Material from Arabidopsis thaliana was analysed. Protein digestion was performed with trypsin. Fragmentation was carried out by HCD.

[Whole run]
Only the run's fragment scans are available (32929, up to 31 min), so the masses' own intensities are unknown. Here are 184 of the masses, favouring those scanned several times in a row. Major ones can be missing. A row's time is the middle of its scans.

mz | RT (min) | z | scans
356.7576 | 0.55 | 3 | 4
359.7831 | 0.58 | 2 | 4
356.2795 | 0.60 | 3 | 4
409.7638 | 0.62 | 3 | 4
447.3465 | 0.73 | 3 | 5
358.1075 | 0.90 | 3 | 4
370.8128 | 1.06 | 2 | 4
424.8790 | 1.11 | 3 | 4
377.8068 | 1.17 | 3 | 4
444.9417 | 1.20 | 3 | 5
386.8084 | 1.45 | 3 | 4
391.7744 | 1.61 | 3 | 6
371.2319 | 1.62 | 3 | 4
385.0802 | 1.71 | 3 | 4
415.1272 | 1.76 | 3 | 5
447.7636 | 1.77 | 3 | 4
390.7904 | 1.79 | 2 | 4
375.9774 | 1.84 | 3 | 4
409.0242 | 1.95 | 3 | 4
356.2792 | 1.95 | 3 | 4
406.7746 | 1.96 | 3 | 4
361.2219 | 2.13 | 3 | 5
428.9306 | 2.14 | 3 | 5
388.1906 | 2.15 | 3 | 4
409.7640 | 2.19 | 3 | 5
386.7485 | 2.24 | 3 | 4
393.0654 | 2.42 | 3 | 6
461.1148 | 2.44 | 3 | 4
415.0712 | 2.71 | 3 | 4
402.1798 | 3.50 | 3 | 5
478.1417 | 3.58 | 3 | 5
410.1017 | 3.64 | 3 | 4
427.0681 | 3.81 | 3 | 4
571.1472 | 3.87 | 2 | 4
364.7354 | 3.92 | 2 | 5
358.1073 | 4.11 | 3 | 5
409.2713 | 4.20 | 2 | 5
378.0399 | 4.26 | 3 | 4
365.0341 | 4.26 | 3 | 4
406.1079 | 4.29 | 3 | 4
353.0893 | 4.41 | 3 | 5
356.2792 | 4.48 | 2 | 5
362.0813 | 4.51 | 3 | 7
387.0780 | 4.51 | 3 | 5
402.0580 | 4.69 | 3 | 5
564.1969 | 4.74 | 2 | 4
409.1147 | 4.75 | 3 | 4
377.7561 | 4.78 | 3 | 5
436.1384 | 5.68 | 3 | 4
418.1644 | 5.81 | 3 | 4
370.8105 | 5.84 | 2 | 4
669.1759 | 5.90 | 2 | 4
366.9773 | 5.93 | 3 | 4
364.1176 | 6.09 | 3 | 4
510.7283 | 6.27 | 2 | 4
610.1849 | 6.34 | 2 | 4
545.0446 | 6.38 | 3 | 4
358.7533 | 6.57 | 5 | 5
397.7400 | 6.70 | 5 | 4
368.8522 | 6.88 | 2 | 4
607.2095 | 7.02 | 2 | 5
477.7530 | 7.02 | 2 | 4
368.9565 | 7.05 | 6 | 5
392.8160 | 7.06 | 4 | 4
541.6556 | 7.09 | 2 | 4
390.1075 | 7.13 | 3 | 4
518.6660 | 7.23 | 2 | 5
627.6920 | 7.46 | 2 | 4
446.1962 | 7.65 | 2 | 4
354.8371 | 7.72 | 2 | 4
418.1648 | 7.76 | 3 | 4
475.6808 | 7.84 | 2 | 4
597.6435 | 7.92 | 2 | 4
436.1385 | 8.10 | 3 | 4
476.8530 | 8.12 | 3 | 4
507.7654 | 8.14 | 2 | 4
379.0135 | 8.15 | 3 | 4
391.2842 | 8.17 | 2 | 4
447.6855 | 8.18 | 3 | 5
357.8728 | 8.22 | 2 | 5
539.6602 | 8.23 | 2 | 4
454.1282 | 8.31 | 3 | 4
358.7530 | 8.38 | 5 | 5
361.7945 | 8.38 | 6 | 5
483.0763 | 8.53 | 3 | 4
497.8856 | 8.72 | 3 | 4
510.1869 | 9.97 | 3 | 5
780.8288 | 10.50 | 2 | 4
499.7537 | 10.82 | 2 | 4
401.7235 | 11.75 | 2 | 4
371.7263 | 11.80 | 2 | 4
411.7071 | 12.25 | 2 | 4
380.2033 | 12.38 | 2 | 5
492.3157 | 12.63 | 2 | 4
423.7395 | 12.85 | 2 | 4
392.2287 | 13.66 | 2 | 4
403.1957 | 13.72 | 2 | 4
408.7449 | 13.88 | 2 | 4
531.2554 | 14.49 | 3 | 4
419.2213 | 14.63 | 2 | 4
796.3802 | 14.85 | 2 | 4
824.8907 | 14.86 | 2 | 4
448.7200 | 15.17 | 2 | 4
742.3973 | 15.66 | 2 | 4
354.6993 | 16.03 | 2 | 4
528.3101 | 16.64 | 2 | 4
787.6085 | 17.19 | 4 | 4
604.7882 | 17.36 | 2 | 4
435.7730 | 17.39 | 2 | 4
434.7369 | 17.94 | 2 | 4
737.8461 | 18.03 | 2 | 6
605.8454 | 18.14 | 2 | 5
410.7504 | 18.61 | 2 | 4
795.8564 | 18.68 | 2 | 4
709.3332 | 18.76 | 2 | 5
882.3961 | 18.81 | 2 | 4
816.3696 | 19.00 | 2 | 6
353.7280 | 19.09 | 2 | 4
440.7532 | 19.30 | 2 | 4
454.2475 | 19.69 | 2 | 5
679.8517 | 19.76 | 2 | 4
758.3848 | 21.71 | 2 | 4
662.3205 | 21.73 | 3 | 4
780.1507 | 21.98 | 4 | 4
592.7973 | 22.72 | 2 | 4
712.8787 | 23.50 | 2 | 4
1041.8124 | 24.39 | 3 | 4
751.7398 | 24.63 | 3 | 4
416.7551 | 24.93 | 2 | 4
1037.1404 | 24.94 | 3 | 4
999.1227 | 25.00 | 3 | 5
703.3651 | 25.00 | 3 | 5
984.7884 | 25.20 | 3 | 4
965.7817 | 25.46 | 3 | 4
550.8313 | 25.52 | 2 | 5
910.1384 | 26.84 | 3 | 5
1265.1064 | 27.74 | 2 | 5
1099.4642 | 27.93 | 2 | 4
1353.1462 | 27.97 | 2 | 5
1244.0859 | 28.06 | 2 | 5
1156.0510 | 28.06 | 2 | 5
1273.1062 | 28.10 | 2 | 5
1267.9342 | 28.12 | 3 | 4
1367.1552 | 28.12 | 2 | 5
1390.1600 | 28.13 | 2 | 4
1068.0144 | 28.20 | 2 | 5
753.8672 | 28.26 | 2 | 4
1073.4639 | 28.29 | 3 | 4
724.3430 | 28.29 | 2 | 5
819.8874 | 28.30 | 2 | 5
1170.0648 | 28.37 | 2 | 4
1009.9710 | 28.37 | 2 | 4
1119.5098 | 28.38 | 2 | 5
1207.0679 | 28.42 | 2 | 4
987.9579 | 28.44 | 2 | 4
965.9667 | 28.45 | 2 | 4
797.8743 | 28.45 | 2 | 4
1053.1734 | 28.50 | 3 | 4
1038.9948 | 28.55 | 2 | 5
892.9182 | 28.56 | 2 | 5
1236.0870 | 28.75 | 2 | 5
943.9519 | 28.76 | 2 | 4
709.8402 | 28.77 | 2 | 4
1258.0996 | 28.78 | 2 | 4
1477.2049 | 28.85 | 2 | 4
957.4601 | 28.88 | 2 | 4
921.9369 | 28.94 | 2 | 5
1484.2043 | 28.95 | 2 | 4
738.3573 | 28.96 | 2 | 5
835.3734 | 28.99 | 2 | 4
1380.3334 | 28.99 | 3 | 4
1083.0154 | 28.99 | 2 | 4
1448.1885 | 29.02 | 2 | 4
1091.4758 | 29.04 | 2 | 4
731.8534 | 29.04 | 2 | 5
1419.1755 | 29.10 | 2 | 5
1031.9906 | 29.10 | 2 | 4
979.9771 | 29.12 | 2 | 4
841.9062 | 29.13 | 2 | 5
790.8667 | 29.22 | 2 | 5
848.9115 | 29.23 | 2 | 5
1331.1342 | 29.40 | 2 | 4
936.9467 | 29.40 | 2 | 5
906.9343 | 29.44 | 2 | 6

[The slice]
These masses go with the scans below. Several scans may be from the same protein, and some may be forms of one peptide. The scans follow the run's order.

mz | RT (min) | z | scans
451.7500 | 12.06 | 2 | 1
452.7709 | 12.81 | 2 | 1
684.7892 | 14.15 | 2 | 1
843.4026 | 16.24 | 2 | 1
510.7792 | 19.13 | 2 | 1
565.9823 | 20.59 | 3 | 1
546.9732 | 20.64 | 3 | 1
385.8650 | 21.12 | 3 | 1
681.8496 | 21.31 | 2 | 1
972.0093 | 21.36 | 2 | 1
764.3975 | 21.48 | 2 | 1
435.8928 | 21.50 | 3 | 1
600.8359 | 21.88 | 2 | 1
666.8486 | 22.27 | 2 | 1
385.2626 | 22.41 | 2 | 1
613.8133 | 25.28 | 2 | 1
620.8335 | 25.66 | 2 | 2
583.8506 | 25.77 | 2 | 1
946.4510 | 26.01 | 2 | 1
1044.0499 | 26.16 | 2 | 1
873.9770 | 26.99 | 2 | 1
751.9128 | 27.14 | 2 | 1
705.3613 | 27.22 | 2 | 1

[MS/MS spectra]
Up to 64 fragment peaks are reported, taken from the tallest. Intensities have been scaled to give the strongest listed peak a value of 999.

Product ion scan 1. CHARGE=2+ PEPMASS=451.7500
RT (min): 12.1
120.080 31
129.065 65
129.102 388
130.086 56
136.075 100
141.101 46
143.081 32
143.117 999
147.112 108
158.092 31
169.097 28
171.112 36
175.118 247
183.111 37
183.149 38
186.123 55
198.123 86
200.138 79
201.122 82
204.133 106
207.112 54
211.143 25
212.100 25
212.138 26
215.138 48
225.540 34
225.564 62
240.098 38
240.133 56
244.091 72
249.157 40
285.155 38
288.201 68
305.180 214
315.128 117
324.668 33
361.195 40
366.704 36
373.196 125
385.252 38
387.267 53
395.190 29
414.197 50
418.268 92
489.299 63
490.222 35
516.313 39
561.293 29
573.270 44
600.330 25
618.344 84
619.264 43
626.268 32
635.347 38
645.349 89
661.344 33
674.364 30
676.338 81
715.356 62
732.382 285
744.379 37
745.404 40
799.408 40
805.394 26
Top hit: [Carbamidomethyl]-INEAITGK (confidence 90%)
Assigned peaks:
- 129.102: y(1)-H2O
- 130.086: y(1)-NH3
- 143.117: a(1)
- 147.112: y(1)
- 171.112: b(1)
- 186.123: y(2)-H2O
- 201.122: y(4)-NH3++
- 204.133: y(2)
- 215.138: internal IT
- 244.091: internal NE
- 285.155: b(2)
- 305.180: y(3)
- 315.128: internal NEA
- 414.197: b(3)
- 418.268: y(4)
- 489.299: y(5)
- 600.330: y(6)-H2O
- 618.344: y(6)
- 715.356: y(7)-NH3
- 732.382: y(7)

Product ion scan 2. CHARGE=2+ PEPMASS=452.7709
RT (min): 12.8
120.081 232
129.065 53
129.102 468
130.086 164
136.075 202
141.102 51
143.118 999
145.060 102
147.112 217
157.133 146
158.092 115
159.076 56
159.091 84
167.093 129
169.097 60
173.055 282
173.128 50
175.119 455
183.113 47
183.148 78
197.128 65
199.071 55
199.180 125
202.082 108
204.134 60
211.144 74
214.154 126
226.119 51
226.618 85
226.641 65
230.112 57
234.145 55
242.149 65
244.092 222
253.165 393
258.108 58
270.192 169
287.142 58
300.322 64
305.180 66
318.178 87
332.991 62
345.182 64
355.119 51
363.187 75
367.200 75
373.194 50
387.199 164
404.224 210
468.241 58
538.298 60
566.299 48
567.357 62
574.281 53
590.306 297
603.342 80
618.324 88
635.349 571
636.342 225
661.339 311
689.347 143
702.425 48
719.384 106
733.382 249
Top hit: LRPLSYR (confidence 95%)
Assigned peaks:
- 136.075: Y immonium
- 158.092: y(1)-NH3
- 175.119: y(1)
- 253.165: b(2)-NH3
- 270.192: b(2)
- 318.178: y(5)++
- 538.298: y(4)
- 567.357: b(5)
- 618.324: y(5)-NH3
- 635.349: y(5)

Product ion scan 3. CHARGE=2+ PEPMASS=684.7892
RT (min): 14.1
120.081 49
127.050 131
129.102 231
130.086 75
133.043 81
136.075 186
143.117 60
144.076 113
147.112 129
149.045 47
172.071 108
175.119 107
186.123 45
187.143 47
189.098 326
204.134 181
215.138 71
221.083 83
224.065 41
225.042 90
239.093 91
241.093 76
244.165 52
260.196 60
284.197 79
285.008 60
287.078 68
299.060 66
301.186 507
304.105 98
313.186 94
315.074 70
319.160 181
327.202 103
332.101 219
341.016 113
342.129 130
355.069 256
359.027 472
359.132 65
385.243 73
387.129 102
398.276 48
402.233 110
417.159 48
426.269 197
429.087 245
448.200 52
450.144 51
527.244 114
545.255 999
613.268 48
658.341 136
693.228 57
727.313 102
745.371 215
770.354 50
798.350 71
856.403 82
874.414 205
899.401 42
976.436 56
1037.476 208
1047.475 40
Top hit: [Carbamidomethyl]-NC[Carbamidomethyl]YESLPEDGK (confidence 90%)
Assigned peaks:
- 129.102: y(1)-H2O
- 130.086: y(1)-NH3
- 133.043: C(cam) immonium
- 136.075: Y immonium
- 144.076: a(1)
- 147.112: y(1)
- 172.071: b(1)
- 186.123: y(2)-H2O
- 204.134: y(2)
- 304.105: a(2)
- 315.074: b(2)-NH3
- 319.160: y(3)
- 332.101: b(2)
- 342.129: internal PED
- 448.200: y(4)
- 527.244: y(5)-H2O
- 545.255: y(5)
- 658.341: y(6)
- 693.228: b(5)-H2O
- 745.371: y(7)
- 856.403: y(8)-H2O
- 874.414: y(8)
- 1037.476: y(9)

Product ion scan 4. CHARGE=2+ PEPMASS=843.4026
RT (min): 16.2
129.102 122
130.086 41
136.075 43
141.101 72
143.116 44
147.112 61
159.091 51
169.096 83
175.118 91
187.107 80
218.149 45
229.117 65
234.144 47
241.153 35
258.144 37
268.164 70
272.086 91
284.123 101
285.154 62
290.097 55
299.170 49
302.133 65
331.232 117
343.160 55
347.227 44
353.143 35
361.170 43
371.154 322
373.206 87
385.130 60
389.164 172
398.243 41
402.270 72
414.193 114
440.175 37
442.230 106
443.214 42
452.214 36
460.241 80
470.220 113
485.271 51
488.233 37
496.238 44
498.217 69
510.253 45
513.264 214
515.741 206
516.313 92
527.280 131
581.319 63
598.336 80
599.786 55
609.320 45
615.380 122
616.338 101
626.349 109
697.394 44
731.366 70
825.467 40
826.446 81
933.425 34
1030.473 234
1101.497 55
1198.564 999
Top hit: VSDSVPAPSDDAEQLR (confidence 99%)
Assigned peaks:
- 169.096: b(2)-H2O
- 175.118: y(1)
- 187.107: b(2)
- 268.164: internal VPA
- 272.086: internal SDS-H2O
- 284.123: b(3)-H2O
- 290.097: internal SDS
- 302.133: b(3)
- 361.170: a(4)
- 371.154: b(4)-H2O
- 389.164: b(4)
- 442.230: internal AEQL
- 460.241: a(5)
- 470.220: b(5)-H2O
- 488.233: b(5)
- 515.741: y(9)++
- 599.786: y(11)++
- 616.338: y(5)
- 731.366: y(6)
- 933.425: y(8)
- 1030.473: y(9)
- 1198.564: y(11)

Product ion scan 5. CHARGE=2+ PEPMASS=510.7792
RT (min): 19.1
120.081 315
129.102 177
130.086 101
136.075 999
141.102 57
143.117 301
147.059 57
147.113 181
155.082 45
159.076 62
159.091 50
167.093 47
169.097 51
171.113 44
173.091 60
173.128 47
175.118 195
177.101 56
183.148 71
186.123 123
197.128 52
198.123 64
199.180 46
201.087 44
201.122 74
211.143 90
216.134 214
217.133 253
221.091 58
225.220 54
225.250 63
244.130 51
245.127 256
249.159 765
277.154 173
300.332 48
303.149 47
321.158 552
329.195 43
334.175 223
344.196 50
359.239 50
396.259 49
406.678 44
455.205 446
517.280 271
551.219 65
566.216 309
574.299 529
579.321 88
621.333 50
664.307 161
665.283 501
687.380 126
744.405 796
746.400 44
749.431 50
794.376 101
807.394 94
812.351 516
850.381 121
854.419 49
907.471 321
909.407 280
Top hit: IYGLGPVC[Propionamide]K (confidence 90%)
Assigned peaks:
- 129.102: y(1)-H2O
- 130.086: y(1)-NH3
- 136.075: Y immonium
- 143.117: internal GL-CO
- 147.113: y(1)
- 155.082: internal GP
- 171.113: internal GL
- 197.128: internal PV
- 221.091: internal YG
- 249.159: a(2)
- 277.154: b(2)
- 303.149: y(2)-H2O
- 321.158: y(2)
- 334.175: b(3)
- 344.196: y(6)++
- 517.280: y(4)
- 574.299: y(5)
- 687.380: y(6)
- 744.405: y(7)
- 907.471: y(8)

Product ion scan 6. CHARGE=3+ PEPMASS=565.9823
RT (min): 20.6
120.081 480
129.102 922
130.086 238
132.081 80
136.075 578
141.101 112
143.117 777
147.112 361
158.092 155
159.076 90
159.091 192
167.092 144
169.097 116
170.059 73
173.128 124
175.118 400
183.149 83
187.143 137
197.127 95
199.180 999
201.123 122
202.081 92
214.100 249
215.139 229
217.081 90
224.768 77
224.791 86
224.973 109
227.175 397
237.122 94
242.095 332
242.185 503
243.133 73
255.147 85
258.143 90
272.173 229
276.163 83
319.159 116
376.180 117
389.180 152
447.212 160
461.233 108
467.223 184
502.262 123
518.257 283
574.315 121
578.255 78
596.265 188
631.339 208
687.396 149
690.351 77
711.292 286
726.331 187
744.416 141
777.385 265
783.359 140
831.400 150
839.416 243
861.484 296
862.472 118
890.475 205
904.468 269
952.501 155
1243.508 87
Top hit: KPAEDGQLIILAAGD[Carbamidomethyl]K (confidence 90%)
Assigned peaks:
- 129.102: y(1)-H2O
- 130.086: y(1)-NH3
- 147.112: y(1)
- 319.159: y(2)
- 376.180: y(3)
- 447.212: y(4)
- 518.257: y(5)
- 631.339: y(6)
- 726.331: b(7)
- 744.416: y(7)
- 839.416: b(8)
- 952.501: b(9)

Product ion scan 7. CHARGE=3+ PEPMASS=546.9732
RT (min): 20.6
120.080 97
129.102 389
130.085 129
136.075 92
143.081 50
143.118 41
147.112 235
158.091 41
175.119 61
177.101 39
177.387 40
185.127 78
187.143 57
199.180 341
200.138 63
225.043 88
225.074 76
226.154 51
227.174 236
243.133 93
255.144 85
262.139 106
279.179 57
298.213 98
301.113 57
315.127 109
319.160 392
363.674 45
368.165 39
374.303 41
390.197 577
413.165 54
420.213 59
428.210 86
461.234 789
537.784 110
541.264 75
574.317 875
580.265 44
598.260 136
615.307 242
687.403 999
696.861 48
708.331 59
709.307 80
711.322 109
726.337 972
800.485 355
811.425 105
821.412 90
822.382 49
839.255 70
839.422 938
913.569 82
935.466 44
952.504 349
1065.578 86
Compared with scan 6, the neutral mass is about 57.03 Da lighter. Shared peaks include scan 6's b(7), b(8), b(9) and y(1). Shifted by that mass: scan 6's y(2) to 262.139, y(3) to 319.160, y(5) to 461.234, y(6) to 574.317, y(7) to 687.403.
Top hit: KPAEDGQLIILAAGDK (confidence 99%)
Assigned peaks:
- 129.102: y(1)-H2O
- 130.085: y(1)-NH3
- 143.081: internal AA
- 147.112: y(1)
- 185.127: internal LA
- 199.180: internal LI-CO
- 226.154: b(2)
- 227.174: internal LI
- 262.139: y(2)
- 279.179: b(3)-H2O
- 298.213: internal ILA
- 301.113: internal DGQ
- 315.127: internal AAGD
- 319.160: y(3)
- 363.674: b(7)++
- 390.197: y(4)
- 413.165: internal PAED
- 420.213: b(8)++
- 461.234: y(5)
- 541.264: b(5)
- 574.317: y(6)
- 580.265: b(6)-H2O
- 687.403: y(7)
- 708.331: b(7)-H2O
- 709.307: b(7)-NH3
- 726.337: b(7)
- 800.485: y(8)
- 811.425: a(8)
- 821.412: b(8)-H2O
- 839.422: b(8)
- 913.569: y(9)
- 952.504: b(9)

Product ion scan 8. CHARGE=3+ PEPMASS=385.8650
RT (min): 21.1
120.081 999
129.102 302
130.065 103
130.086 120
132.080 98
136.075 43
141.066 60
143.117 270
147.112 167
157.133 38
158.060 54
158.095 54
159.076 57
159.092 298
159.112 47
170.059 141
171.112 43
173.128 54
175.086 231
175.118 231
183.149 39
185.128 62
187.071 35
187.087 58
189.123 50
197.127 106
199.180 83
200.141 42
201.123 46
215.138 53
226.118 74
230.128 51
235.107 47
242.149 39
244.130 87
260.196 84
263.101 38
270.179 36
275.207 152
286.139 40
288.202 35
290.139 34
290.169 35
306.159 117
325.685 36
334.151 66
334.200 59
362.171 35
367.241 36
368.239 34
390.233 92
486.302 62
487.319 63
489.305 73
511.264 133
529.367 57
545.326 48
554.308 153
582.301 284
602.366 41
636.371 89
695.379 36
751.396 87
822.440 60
Top hit: FWADFVDKK (confidence 99%)
Assigned peaks:
- 120.081: F immonium
- 129.102: y(1)-H2O
- 130.086: y(1)-NH3
- 147.112: y(1)
- 159.092: W immonium
- 275.207: y(2)
- 306.159: a(2)
- 334.151: b(2)
- 362.171: internal DFV
- 390.233: y(3)
- 489.305: y(4)
- 636.371: y(5)
- 751.396: y(6)
- 822.440: y(7)

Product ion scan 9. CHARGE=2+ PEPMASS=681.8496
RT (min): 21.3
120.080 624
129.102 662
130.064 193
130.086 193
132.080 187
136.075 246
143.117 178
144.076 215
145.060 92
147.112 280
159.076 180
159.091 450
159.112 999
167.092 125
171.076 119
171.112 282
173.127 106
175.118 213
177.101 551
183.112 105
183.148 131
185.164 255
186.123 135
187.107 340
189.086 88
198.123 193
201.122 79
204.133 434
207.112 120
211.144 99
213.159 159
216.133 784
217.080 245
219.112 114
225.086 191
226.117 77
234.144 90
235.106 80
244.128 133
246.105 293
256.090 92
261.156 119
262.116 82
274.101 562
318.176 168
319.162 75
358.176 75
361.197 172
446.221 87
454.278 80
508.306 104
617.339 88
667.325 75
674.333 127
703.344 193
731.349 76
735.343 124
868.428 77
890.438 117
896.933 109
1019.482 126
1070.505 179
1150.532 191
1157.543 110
Top hit: VLMESWYH[Carbamidomethyl]LK (confidence 70%); else other (confidence 30%)
Assigned peaks:
- 129.102: y(1)-H2O
- 130.086: y(1)-NH3
- 136.075: Y immonium
- 147.112: y(1)
- 159.091: W immonium
- 185.164: a(2)
- 213.159: b(2)
- 454.278: y(3)
- 617.339: y(4)
- 890.438: y(6)
- 1019.482: y(7)
- 1150.532: y(8)

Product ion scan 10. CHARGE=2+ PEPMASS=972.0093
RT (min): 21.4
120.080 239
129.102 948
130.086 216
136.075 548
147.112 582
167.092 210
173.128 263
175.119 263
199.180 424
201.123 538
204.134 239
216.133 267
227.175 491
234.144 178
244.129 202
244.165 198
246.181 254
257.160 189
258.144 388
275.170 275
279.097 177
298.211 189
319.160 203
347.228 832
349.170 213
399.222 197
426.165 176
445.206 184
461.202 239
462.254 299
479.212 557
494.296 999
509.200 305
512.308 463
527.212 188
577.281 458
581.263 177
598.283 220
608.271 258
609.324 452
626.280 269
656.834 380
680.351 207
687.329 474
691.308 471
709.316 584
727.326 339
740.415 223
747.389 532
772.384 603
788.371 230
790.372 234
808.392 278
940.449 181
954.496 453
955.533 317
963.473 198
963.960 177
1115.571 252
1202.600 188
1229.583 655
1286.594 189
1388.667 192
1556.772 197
Top hit: ILAEQWSHQGIEYLQK (confidence 90%)
Assigned peaks:
- 129.102: y(1)-H2O
- 130.086: y(1)-NH3
- 136.075: Y immonium
- 147.112: y(1)
- 199.180: a(2)
- 227.175: b(2)
- 257.160: y(2)-H2O
- 258.144: y(2)-NH3
- 275.170: y(2)
- 298.211: b(3)
- 680.351: y(5)
- 1115.571: y(9)
- 1202.600: y(10)

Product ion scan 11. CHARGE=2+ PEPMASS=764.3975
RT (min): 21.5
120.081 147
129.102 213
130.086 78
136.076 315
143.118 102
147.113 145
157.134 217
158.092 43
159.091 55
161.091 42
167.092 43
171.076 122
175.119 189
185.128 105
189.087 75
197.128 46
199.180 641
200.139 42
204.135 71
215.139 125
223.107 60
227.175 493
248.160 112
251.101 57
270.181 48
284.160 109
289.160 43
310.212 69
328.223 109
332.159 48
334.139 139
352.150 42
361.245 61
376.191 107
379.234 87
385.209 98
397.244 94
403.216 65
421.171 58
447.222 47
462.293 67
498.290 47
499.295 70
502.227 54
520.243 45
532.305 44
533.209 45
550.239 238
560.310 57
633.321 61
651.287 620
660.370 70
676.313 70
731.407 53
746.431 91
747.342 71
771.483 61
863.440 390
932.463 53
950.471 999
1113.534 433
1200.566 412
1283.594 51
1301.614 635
Top hit: LLTSYSVLTC[Propionamide]SNR (confidence 75%); else other (confidence 25%)
Assigned peaks:
- 136.076: Y immonium
- 158.092: y(1)-NH3
- 161.091: internal TS-CO
- 171.076: internal TS-H2O
- 175.119: y(1)
- 189.087: internal TS
- 197.128: internal LT-H2O
- 199.180: a(2)
- 215.139: internal LT
- 223.107: internal SY-CO
- 227.175: b(2)
- 251.101: internal SY
- 289.160: y(2)
- 310.212: b(3)-H2O
- 328.223: b(3)
- 334.139: internal TSY-H2O
- 352.150: internal TSY
- 376.191: y(3)
- 397.244: b(4)-H2O
- 533.209: y(4)-NH3
- 550.239: y(4)
- 560.310: b(5)-H2O
- 651.287: y(5)
- 747.342: y(6)-NH3
- 863.440: y(7)
- 932.463: y(8)-H2O
- 950.471: y(8)
- 1113.534: y(9)
- 1200.566: y(10)
- 1283.594: y(11)-H2O
- 1301.614: y(11)

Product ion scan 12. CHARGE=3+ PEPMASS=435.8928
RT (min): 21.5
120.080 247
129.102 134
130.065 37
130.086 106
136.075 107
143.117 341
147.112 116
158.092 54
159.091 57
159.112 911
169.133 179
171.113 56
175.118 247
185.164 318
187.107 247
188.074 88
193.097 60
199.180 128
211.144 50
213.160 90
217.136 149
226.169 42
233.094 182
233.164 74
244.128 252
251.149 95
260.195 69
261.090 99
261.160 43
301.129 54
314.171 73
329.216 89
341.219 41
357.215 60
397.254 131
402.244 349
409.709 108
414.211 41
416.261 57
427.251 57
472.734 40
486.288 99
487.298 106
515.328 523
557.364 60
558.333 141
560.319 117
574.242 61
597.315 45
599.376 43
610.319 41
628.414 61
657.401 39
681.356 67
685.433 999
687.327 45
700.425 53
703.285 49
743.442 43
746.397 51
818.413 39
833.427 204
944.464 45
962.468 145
Top hit: VLMESWYHLK (confidence 99%)
Assigned peaks:
- 129.102: y(1)-H2O
- 130.086: y(1)-NH3
- 136.075: Y immonium
- 147.112: y(1)
- 159.091: W immonium
- 185.164: a(2)
- 213.160: b(2)
- 260.195: y(2)
- 397.254: y(3)
- 472.734: y(7)-H2O++
- 560.319: y(4)
- 746.397: y(5)
- 833.427: y(6)
- 944.464: y(7)-H2O
- 962.468: y(7)

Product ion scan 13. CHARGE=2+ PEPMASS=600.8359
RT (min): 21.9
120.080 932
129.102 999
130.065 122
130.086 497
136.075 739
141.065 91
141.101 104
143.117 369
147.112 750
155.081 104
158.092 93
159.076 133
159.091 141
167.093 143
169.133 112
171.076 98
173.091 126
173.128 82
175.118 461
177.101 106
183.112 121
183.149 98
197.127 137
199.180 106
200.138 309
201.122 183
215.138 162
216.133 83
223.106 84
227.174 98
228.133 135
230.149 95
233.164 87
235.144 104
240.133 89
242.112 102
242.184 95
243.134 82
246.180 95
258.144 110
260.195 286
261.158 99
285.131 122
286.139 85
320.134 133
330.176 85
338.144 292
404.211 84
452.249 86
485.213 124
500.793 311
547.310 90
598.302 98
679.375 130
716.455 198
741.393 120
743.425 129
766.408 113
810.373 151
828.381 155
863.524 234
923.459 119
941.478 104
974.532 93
Top hit: AEHFLETLIK (confidence 99%)
Assigned peaks:
- 120.080: F immonium
- 129.102: y(1)-H2O
- 130.086: y(1)-NH3
- 147.112: y(1)
- 173.091: a(2)
- 242.184: y(2)-H2O
- 260.195: y(2)
- 320.134: b(3)-H2O
- 338.144: b(3)
- 485.213: b(4)
- 500.793: y(8)++
- 598.302: b(5)
- 716.455: y(6)
- 810.373: b(7)-H2O
- 828.381: b(7)
- 863.524: y(7)
- 923.459: b(8)-H2O
- 941.478: b(8)

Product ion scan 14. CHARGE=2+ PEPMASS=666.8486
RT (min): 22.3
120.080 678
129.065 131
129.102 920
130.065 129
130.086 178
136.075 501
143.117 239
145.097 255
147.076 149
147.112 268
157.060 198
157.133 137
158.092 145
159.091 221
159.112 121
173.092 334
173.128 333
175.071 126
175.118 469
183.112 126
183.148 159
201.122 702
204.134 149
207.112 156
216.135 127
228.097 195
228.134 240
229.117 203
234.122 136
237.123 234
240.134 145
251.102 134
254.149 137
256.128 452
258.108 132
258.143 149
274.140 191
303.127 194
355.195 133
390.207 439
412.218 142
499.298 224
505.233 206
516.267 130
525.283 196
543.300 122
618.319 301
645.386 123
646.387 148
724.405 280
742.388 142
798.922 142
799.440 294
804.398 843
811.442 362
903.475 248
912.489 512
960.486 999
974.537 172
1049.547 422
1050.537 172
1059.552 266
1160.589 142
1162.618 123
Top hit: TATVGVWIDAGSR (confidence 99%)
Assigned peaks:
- 145.097: a(2)
- 158.092: y(1)-NH3
- 159.091: W immonium
- 173.092: b(2)
- 175.118: y(1)
- 240.134: internal TVG-H2O
- 256.128: b(3)-H2O
- 258.143: internal TVG
- 274.140: b(3)
- 355.195: b(4)-H2O
- 390.207: y(4)
- 412.218: b(5)-H2O
- 505.233: y(5)
- 618.319: y(6)
- 804.398: y(7)
- 903.475: y(8)
- 960.486: y(9)
- 1059.552: y(10)
- 1160.589: y(11)

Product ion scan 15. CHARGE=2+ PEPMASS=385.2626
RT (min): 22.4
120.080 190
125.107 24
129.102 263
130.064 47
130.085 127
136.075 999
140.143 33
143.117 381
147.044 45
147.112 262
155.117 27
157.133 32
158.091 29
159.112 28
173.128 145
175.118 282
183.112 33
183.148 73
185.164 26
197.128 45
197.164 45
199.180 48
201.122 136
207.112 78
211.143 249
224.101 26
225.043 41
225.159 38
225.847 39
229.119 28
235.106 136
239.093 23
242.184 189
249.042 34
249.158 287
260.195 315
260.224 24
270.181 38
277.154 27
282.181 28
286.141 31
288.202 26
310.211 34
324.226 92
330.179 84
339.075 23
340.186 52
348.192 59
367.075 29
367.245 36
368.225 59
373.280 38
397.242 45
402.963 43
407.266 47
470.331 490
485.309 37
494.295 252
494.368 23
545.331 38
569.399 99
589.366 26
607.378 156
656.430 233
Top hit: LSVPLIK (confidence 99%)
Assigned peaks:
- 129.102: y(1)-H2O
- 130.085: y(1)-NH3
- 147.112: y(1)
- 173.128: a(2)
- 183.112: b(2)-H2O
- 201.122: b(2)
- 242.184: y(2)-H2O
- 260.195: y(2)
- 282.181: b(3)-H2O
- 310.211: internal VPL
- 324.226: internal PLI
- 373.280: y(3)
- 397.242: b(4)
- 470.331: y(4)
- 569.399: y(5)
- 656.430: y(6)

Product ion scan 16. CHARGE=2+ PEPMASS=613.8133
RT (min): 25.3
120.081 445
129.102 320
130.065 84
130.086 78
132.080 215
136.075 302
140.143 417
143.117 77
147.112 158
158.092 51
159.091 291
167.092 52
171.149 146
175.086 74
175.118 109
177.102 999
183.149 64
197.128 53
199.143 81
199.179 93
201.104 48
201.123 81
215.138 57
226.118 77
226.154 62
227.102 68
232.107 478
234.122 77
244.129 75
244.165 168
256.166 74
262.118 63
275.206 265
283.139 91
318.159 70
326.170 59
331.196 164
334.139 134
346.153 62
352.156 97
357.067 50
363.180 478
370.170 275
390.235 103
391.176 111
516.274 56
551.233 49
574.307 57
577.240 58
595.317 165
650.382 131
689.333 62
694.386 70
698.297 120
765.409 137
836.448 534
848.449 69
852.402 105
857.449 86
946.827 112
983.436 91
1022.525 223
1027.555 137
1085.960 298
Top hit: [Carbamidomethyl]-FWADFIDKK (confidence 85%); else other (confidence 15%)
Assigned peaks:
- 120.081: F immonium
- 129.102: y(1)-H2O
- 130.086: y(1)-NH3
- 147.112: y(1)
- 159.091: W immonium
- 177.102: a(1)
- 244.129: internal DK
- 275.206: y(2)
- 334.139: internal ADF
- 363.180: a(2)
- 390.235: y(3)
- 391.176: b(2)
- 577.240: b(4)
- 650.382: y(5)
- 765.409: y(6)
- 836.448: y(7)
- 1022.525: y(8)

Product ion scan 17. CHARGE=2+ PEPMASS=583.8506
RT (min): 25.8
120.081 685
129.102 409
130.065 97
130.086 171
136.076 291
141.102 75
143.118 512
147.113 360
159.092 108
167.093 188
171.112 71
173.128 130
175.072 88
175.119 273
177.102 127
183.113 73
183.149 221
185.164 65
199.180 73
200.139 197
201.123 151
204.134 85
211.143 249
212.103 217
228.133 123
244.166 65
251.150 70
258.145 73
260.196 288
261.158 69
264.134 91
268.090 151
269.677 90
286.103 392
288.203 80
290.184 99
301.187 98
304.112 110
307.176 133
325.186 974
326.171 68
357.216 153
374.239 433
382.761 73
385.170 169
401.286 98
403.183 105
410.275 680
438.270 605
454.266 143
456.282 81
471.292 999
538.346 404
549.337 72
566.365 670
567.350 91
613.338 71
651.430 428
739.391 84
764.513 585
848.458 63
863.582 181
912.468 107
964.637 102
Top hit: DSTVLLHLLR (confidence 99%)
Assigned peaks:
- 175.072: a(2)
- 175.119: y(1)
- 286.103: b(3)-H2O
- 288.203: y(2)
- 304.112: b(3)
- 382.761: y(6)++
- 385.170: b(4)-H2O
- 401.286: y(3)
- 403.183: b(4)
- 538.346: y(4)
- 651.430: y(5)
- 764.513: y(6)
- 863.582: y(7)
- 964.637: y(8)

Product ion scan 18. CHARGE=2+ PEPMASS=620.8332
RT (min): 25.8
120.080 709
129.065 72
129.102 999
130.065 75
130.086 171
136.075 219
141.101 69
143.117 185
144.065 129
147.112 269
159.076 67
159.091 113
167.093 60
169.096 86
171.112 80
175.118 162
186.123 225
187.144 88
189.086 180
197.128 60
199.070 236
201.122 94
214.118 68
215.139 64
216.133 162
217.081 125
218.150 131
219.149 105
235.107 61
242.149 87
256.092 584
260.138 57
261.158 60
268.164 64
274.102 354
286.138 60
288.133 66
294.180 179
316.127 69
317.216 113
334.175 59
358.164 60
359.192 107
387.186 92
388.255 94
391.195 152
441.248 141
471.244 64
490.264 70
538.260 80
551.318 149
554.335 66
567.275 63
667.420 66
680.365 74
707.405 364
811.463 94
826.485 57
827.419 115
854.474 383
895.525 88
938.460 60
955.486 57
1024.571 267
Top hit: DTGLFGVYAVAK (confidence 99%)
Assigned peaks:
- 120.080: F immonium
- 129.102: y(1)-H2O
- 130.086: y(1)-NH3
- 136.075: Y immonium
- 143.117: internal GL-CO
- 147.112: y(1)
- 159.076: internal TG
- 171.112: internal GL
- 189.086: a(2)
- 199.070: b(2)-H2O
- 201.122: y(2)-NH3
- 217.081: b(2)
- 218.150: y(2)
- 235.107: internal YA
- 242.149: internal AVA
- 256.092: b(3)-H2O
- 261.158: internal LF
- 274.102: b(3)
- 317.216: y(3)
- 334.175: internal VYA
- 359.192: a(4)
- 387.186: b(4)
- 388.255: y(4)
- 391.195: internal GVYA
- 551.318: y(5)
- 707.405: y(7)
- 854.474: y(8)
- 1024.571: y(10)

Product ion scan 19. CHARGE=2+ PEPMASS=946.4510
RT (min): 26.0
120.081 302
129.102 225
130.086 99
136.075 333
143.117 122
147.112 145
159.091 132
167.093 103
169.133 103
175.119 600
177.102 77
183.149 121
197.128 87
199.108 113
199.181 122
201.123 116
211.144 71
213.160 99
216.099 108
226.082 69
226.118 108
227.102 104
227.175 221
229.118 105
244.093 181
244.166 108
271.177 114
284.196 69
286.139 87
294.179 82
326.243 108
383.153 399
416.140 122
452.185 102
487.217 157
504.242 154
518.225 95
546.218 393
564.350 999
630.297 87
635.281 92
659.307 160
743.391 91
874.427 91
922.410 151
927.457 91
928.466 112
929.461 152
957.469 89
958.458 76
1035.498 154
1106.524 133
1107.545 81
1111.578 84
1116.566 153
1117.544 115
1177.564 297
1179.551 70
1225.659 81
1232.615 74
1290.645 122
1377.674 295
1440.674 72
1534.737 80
Top hit: NEDGVSIAALC[Propionamide]LMNQDK (confidence 75%); else other (confidence 25%)
Assigned peaks:
- 129.102: y(1)-H2O
- 130.086: y(1)-NH3
- 147.112: y(1)
- 216.099: a(2)
- 226.082: b(2)-H2O
- 244.093: b(2)
- 416.140: b(4)
- 487.217: y(4)-NH3
- 504.242: y(4)
- 635.281: y(5)
- 922.410: y(7)
- 1035.498: y(8)
- 1106.524: y(9)
- 1177.564: y(10)
- 1290.645: y(11)
- 1377.674: y(12)

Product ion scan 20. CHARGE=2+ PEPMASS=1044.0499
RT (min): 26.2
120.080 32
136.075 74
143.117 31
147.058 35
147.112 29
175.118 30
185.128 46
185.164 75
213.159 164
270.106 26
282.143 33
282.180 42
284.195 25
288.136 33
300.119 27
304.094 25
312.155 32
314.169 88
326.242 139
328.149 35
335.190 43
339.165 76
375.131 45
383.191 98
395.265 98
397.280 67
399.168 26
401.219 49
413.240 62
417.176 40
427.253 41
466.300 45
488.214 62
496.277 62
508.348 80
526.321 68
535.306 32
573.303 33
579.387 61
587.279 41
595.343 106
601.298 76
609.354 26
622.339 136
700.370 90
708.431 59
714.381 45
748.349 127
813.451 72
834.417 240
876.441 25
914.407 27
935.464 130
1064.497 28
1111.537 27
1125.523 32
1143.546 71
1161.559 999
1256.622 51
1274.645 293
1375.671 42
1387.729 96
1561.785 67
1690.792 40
Top hit: VILAEC[Propionamide]ILPETPDSSLSTK (confidence 90%)
Assigned peaks:
- 147.112: y(1)
- 185.128: internal LA
- 185.164: a(2)
- 213.159: b(2)
- 288.136: internal C[Propionamide]I
- 300.119: internal PDS
- 304.094: internal EC[Propionamide]
- 314.169: internal LAE
- 326.242: b(3)
- 328.149: internal PET
- 335.190: y(3)
- 375.131: internal AEC[Propionamide]
- 397.280: b(4)
- 399.168: internal EC[Propionamide]I-H2O
- 401.219: internal C[Propionamide]IL
- 417.176: internal EC[Propionamide]I
- 427.253: internal ILAE
- 488.214: internal LAEC[Propionamide]
- 526.321: b(5)
- 535.306: y(5)
- 622.339: y(6)
- 700.370: b(6)
- 813.451: b(7)
- 834.417: y(8)
- 935.464: y(9)
- 1064.497: y(10)
- 1143.546: y(11)-H2O
- 1161.559: y(11)
- 1256.622: y(12)-H2O
- 1274.645: y(12)
- 1387.729: y(13)
- 1561.785: y(14)

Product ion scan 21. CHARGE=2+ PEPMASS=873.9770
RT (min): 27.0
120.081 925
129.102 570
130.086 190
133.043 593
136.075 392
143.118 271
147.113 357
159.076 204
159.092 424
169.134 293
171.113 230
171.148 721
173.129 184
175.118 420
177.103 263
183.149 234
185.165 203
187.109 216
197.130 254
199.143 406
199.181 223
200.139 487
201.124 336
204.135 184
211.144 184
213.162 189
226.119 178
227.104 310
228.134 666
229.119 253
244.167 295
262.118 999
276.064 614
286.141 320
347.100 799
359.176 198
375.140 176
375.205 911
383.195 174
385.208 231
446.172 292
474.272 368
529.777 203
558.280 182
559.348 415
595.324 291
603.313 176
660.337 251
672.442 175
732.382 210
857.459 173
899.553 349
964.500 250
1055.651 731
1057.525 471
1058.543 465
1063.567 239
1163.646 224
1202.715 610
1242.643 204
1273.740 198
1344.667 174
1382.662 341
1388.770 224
Top hit: VVC[Carbamidomethyl]DAFGVNLIE[Carbamidomethyl]LLK (confidence 70%); else other (confidence 30%)
Assigned peaks:
- 120.081: F immonium
- 129.102: y(1)-H2O
- 130.086: y(1)-NH3
- 133.043: C(cam) immonium
- 147.113: y(1)
- 171.148: a(2)
- 199.143: b(2)
- 347.100: internal C[Carbamidomethyl]DA
- 359.176: b(3)
- 375.205: internal AFGV
- 446.172: internal VC[Carbamidomethyl]DA
- 559.348: y(4)
- 672.442: y(5)
- 899.553: y(7)
- 1055.651: y(9)
- 1057.525: b(10)-H2O
- 1202.715: y(10)
- 1273.740: y(11)
- 1388.770: y(12)

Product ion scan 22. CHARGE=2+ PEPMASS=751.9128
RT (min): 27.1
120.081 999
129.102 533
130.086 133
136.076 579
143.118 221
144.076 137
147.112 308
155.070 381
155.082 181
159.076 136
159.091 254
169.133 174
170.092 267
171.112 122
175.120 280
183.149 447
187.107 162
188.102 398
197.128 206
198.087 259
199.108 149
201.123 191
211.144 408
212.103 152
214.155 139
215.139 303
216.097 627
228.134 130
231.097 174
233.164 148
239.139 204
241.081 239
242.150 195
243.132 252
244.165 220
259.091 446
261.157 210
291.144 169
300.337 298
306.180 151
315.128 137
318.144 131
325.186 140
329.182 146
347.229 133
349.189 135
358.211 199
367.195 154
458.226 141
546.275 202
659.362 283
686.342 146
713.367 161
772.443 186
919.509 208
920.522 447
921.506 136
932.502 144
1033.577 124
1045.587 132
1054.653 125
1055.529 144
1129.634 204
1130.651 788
Top hit: [Carbamidomethyl]-SALELDLLEIMAK (confidence 70%); else other (confidence 30%)
Assigned peaks:
- 129.102: y(1)-H2O
- 130.086: y(1)-NH3
- 147.112: y(1)
- 188.102: a(2)
- 198.087: b(2)-H2O
- 201.123: y(2)-NH3
- 216.097: b(2)
- 329.182: b(3)
- 349.189: y(3)
- 458.226: b(4)
- 686.342: b(6)
- 932.502: y(8)
- 1045.587: y(9)

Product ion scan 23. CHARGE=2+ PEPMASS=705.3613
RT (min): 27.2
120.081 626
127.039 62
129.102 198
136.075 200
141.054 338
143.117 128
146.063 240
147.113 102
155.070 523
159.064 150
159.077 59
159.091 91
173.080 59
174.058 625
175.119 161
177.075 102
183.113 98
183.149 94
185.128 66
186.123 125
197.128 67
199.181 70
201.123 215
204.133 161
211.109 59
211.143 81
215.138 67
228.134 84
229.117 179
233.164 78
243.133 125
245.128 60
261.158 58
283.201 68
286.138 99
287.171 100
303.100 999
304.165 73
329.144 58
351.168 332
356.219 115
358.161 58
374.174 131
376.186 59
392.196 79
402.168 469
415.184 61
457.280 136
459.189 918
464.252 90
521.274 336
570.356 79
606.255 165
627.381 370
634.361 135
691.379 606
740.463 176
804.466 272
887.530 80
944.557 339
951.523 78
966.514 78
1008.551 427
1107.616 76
Top hit: [Acetyl]-MEVGFLGLGIM[Oxidation]GK (confidence 99%)
Assigned peaks:
- 120.081: F immonium
- 129.102: y(1)-H2O
- 146.063: a(1)
- 147.113: y(1)
- 174.058: b(1)
- 186.123: y(2)-H2O
- 201.123: internal EV-CO
- 204.133: y(2)
- 228.134: internal GLG
- 229.117: internal EV
- 233.164: internal FL-CO
- 261.158: internal FL
- 286.138: internal EVG
- 287.171: y(3)-CH4SO
- 303.100: b(2)
- 304.165: internal VGF
- 351.168: y(3)
- 374.174: a(3)
- 402.168: b(3)
- 459.189: b(4)
- 464.252: y(4)
- 521.274: y(5)
- 570.356: y(6)-CH4SO
- 606.255: b(5)
- 627.381: y(7)-CH4SO
- 634.361: y(6)
- 691.379: y(7)
- 740.463: y(8)-CH4SO
- 804.466: y(8)
- 887.530: y(9)-CH4SO
- 944.557: y(10)-CH4SO
- 951.523: y(9)
- 1008.551: y(10)
- 1107.616: y(11)

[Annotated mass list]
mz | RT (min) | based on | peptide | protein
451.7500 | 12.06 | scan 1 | [Carbamidomethyl]-INEAITGK | GLYR1
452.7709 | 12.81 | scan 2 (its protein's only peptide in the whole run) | LRPLSYR | ARAC5 (or a close relative) (rests on one peptide)
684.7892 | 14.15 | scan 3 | [Carbamidomethyl]-NC[Carbamidomethyl]YESLPEDGK | OMT1
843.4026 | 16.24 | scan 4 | VSDSVPAPSDDAEQLR | ANN1
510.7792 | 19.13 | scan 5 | IYGLGPVC[Propionamide]K | OMT1
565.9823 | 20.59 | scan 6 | KPAEDGQLIILAAGD[Carbamidomethyl]K | GLYR1
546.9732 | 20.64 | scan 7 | KPAEDGQLIILAAGDK | GLYR1
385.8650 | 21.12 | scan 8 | FWADFVDKK | GSTU20
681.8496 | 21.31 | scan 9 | VLMESWYH[Carbamidomethyl]LK (uncertain) | OMT1, if the peptide is right
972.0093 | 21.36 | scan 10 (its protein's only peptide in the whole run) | ILAEQWSHQGIEYLQK | Signal recognition particle receptor subunit beta (A0A5S9Y1P0) (rests on one peptide)
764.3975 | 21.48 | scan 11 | LLTSYSVLTC[Propionamide]SNR (uncertain) | OMT1, if the peptide is right
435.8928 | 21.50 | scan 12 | VLMESWYHLK | OMT1
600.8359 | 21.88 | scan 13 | AEHFLETLIK | Uncharacterized protein (A0A654EUS8)
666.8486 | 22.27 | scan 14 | TATVGVWIDAGSR | MPPbeta
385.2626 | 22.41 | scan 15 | LSVPLIK | FAD synthase (A0A5S9Y1A7)
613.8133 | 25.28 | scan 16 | [Carbamidomethyl]-FWADFIDKK | GSTU19 (or a close relative)
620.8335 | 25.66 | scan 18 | DTGLFGVYAVAK | MPPbeta
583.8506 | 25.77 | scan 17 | DSTVLLHLLR | FAD synthase (A0A5S9Y1A7)
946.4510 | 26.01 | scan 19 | NEDGVSIAALC[Propionamide]LMNQDK (uncertain) | OMT1, if the peptide is right
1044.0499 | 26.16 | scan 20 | VILAEC[Propionamide]ILPETPDSSLSTK | OMT1
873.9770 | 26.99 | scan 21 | VVC[Carbamidomethyl]DAFGVNLIE[Carbamidomethyl]LLK (uncertain) | OMT1, if the peptide is right
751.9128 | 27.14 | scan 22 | [Carbamidomethyl]-SALELDLLEIMAK (uncertain) | OMT1, if the peptide is right
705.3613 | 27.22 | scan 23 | [Acetyl]-MEVGFLGLGIM[Oxidation]GK | GLYR1

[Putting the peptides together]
- Scans 1, 6, 7 and 23: 3 peptides of Glyoxylate/succinic semialdehyde reductase 1 (GLYR1, Q9LSV0). These scans cover residues 1-13, 104-111 and 125-140 of its 289 residues.
- Scans 3, 5, 12 and 20: 4 peptides of Flavone 3'-O-methyltransferase 1 (OMT1, Q9FK25). These scans cover residues 103-111, 133-142 and 280-309 of its 363 residues. Scans 9, 11, 19, 21 and 22 may belong here too.
- Scans 14 and 18: 2 peptides of Probable mitochondrial-processing peptidase subunit beta, mitochondrial (MPPbeta, Q42290). These scans cover residues 118-130 and 401-412 of its 531 residues.
- Scans 15 and 17: 2 peptides of FAD synthase (C24_LOCUS21036, A0A5S9Y1A7). These scans cover residues 47-56 and 382-388 of its 497 residues.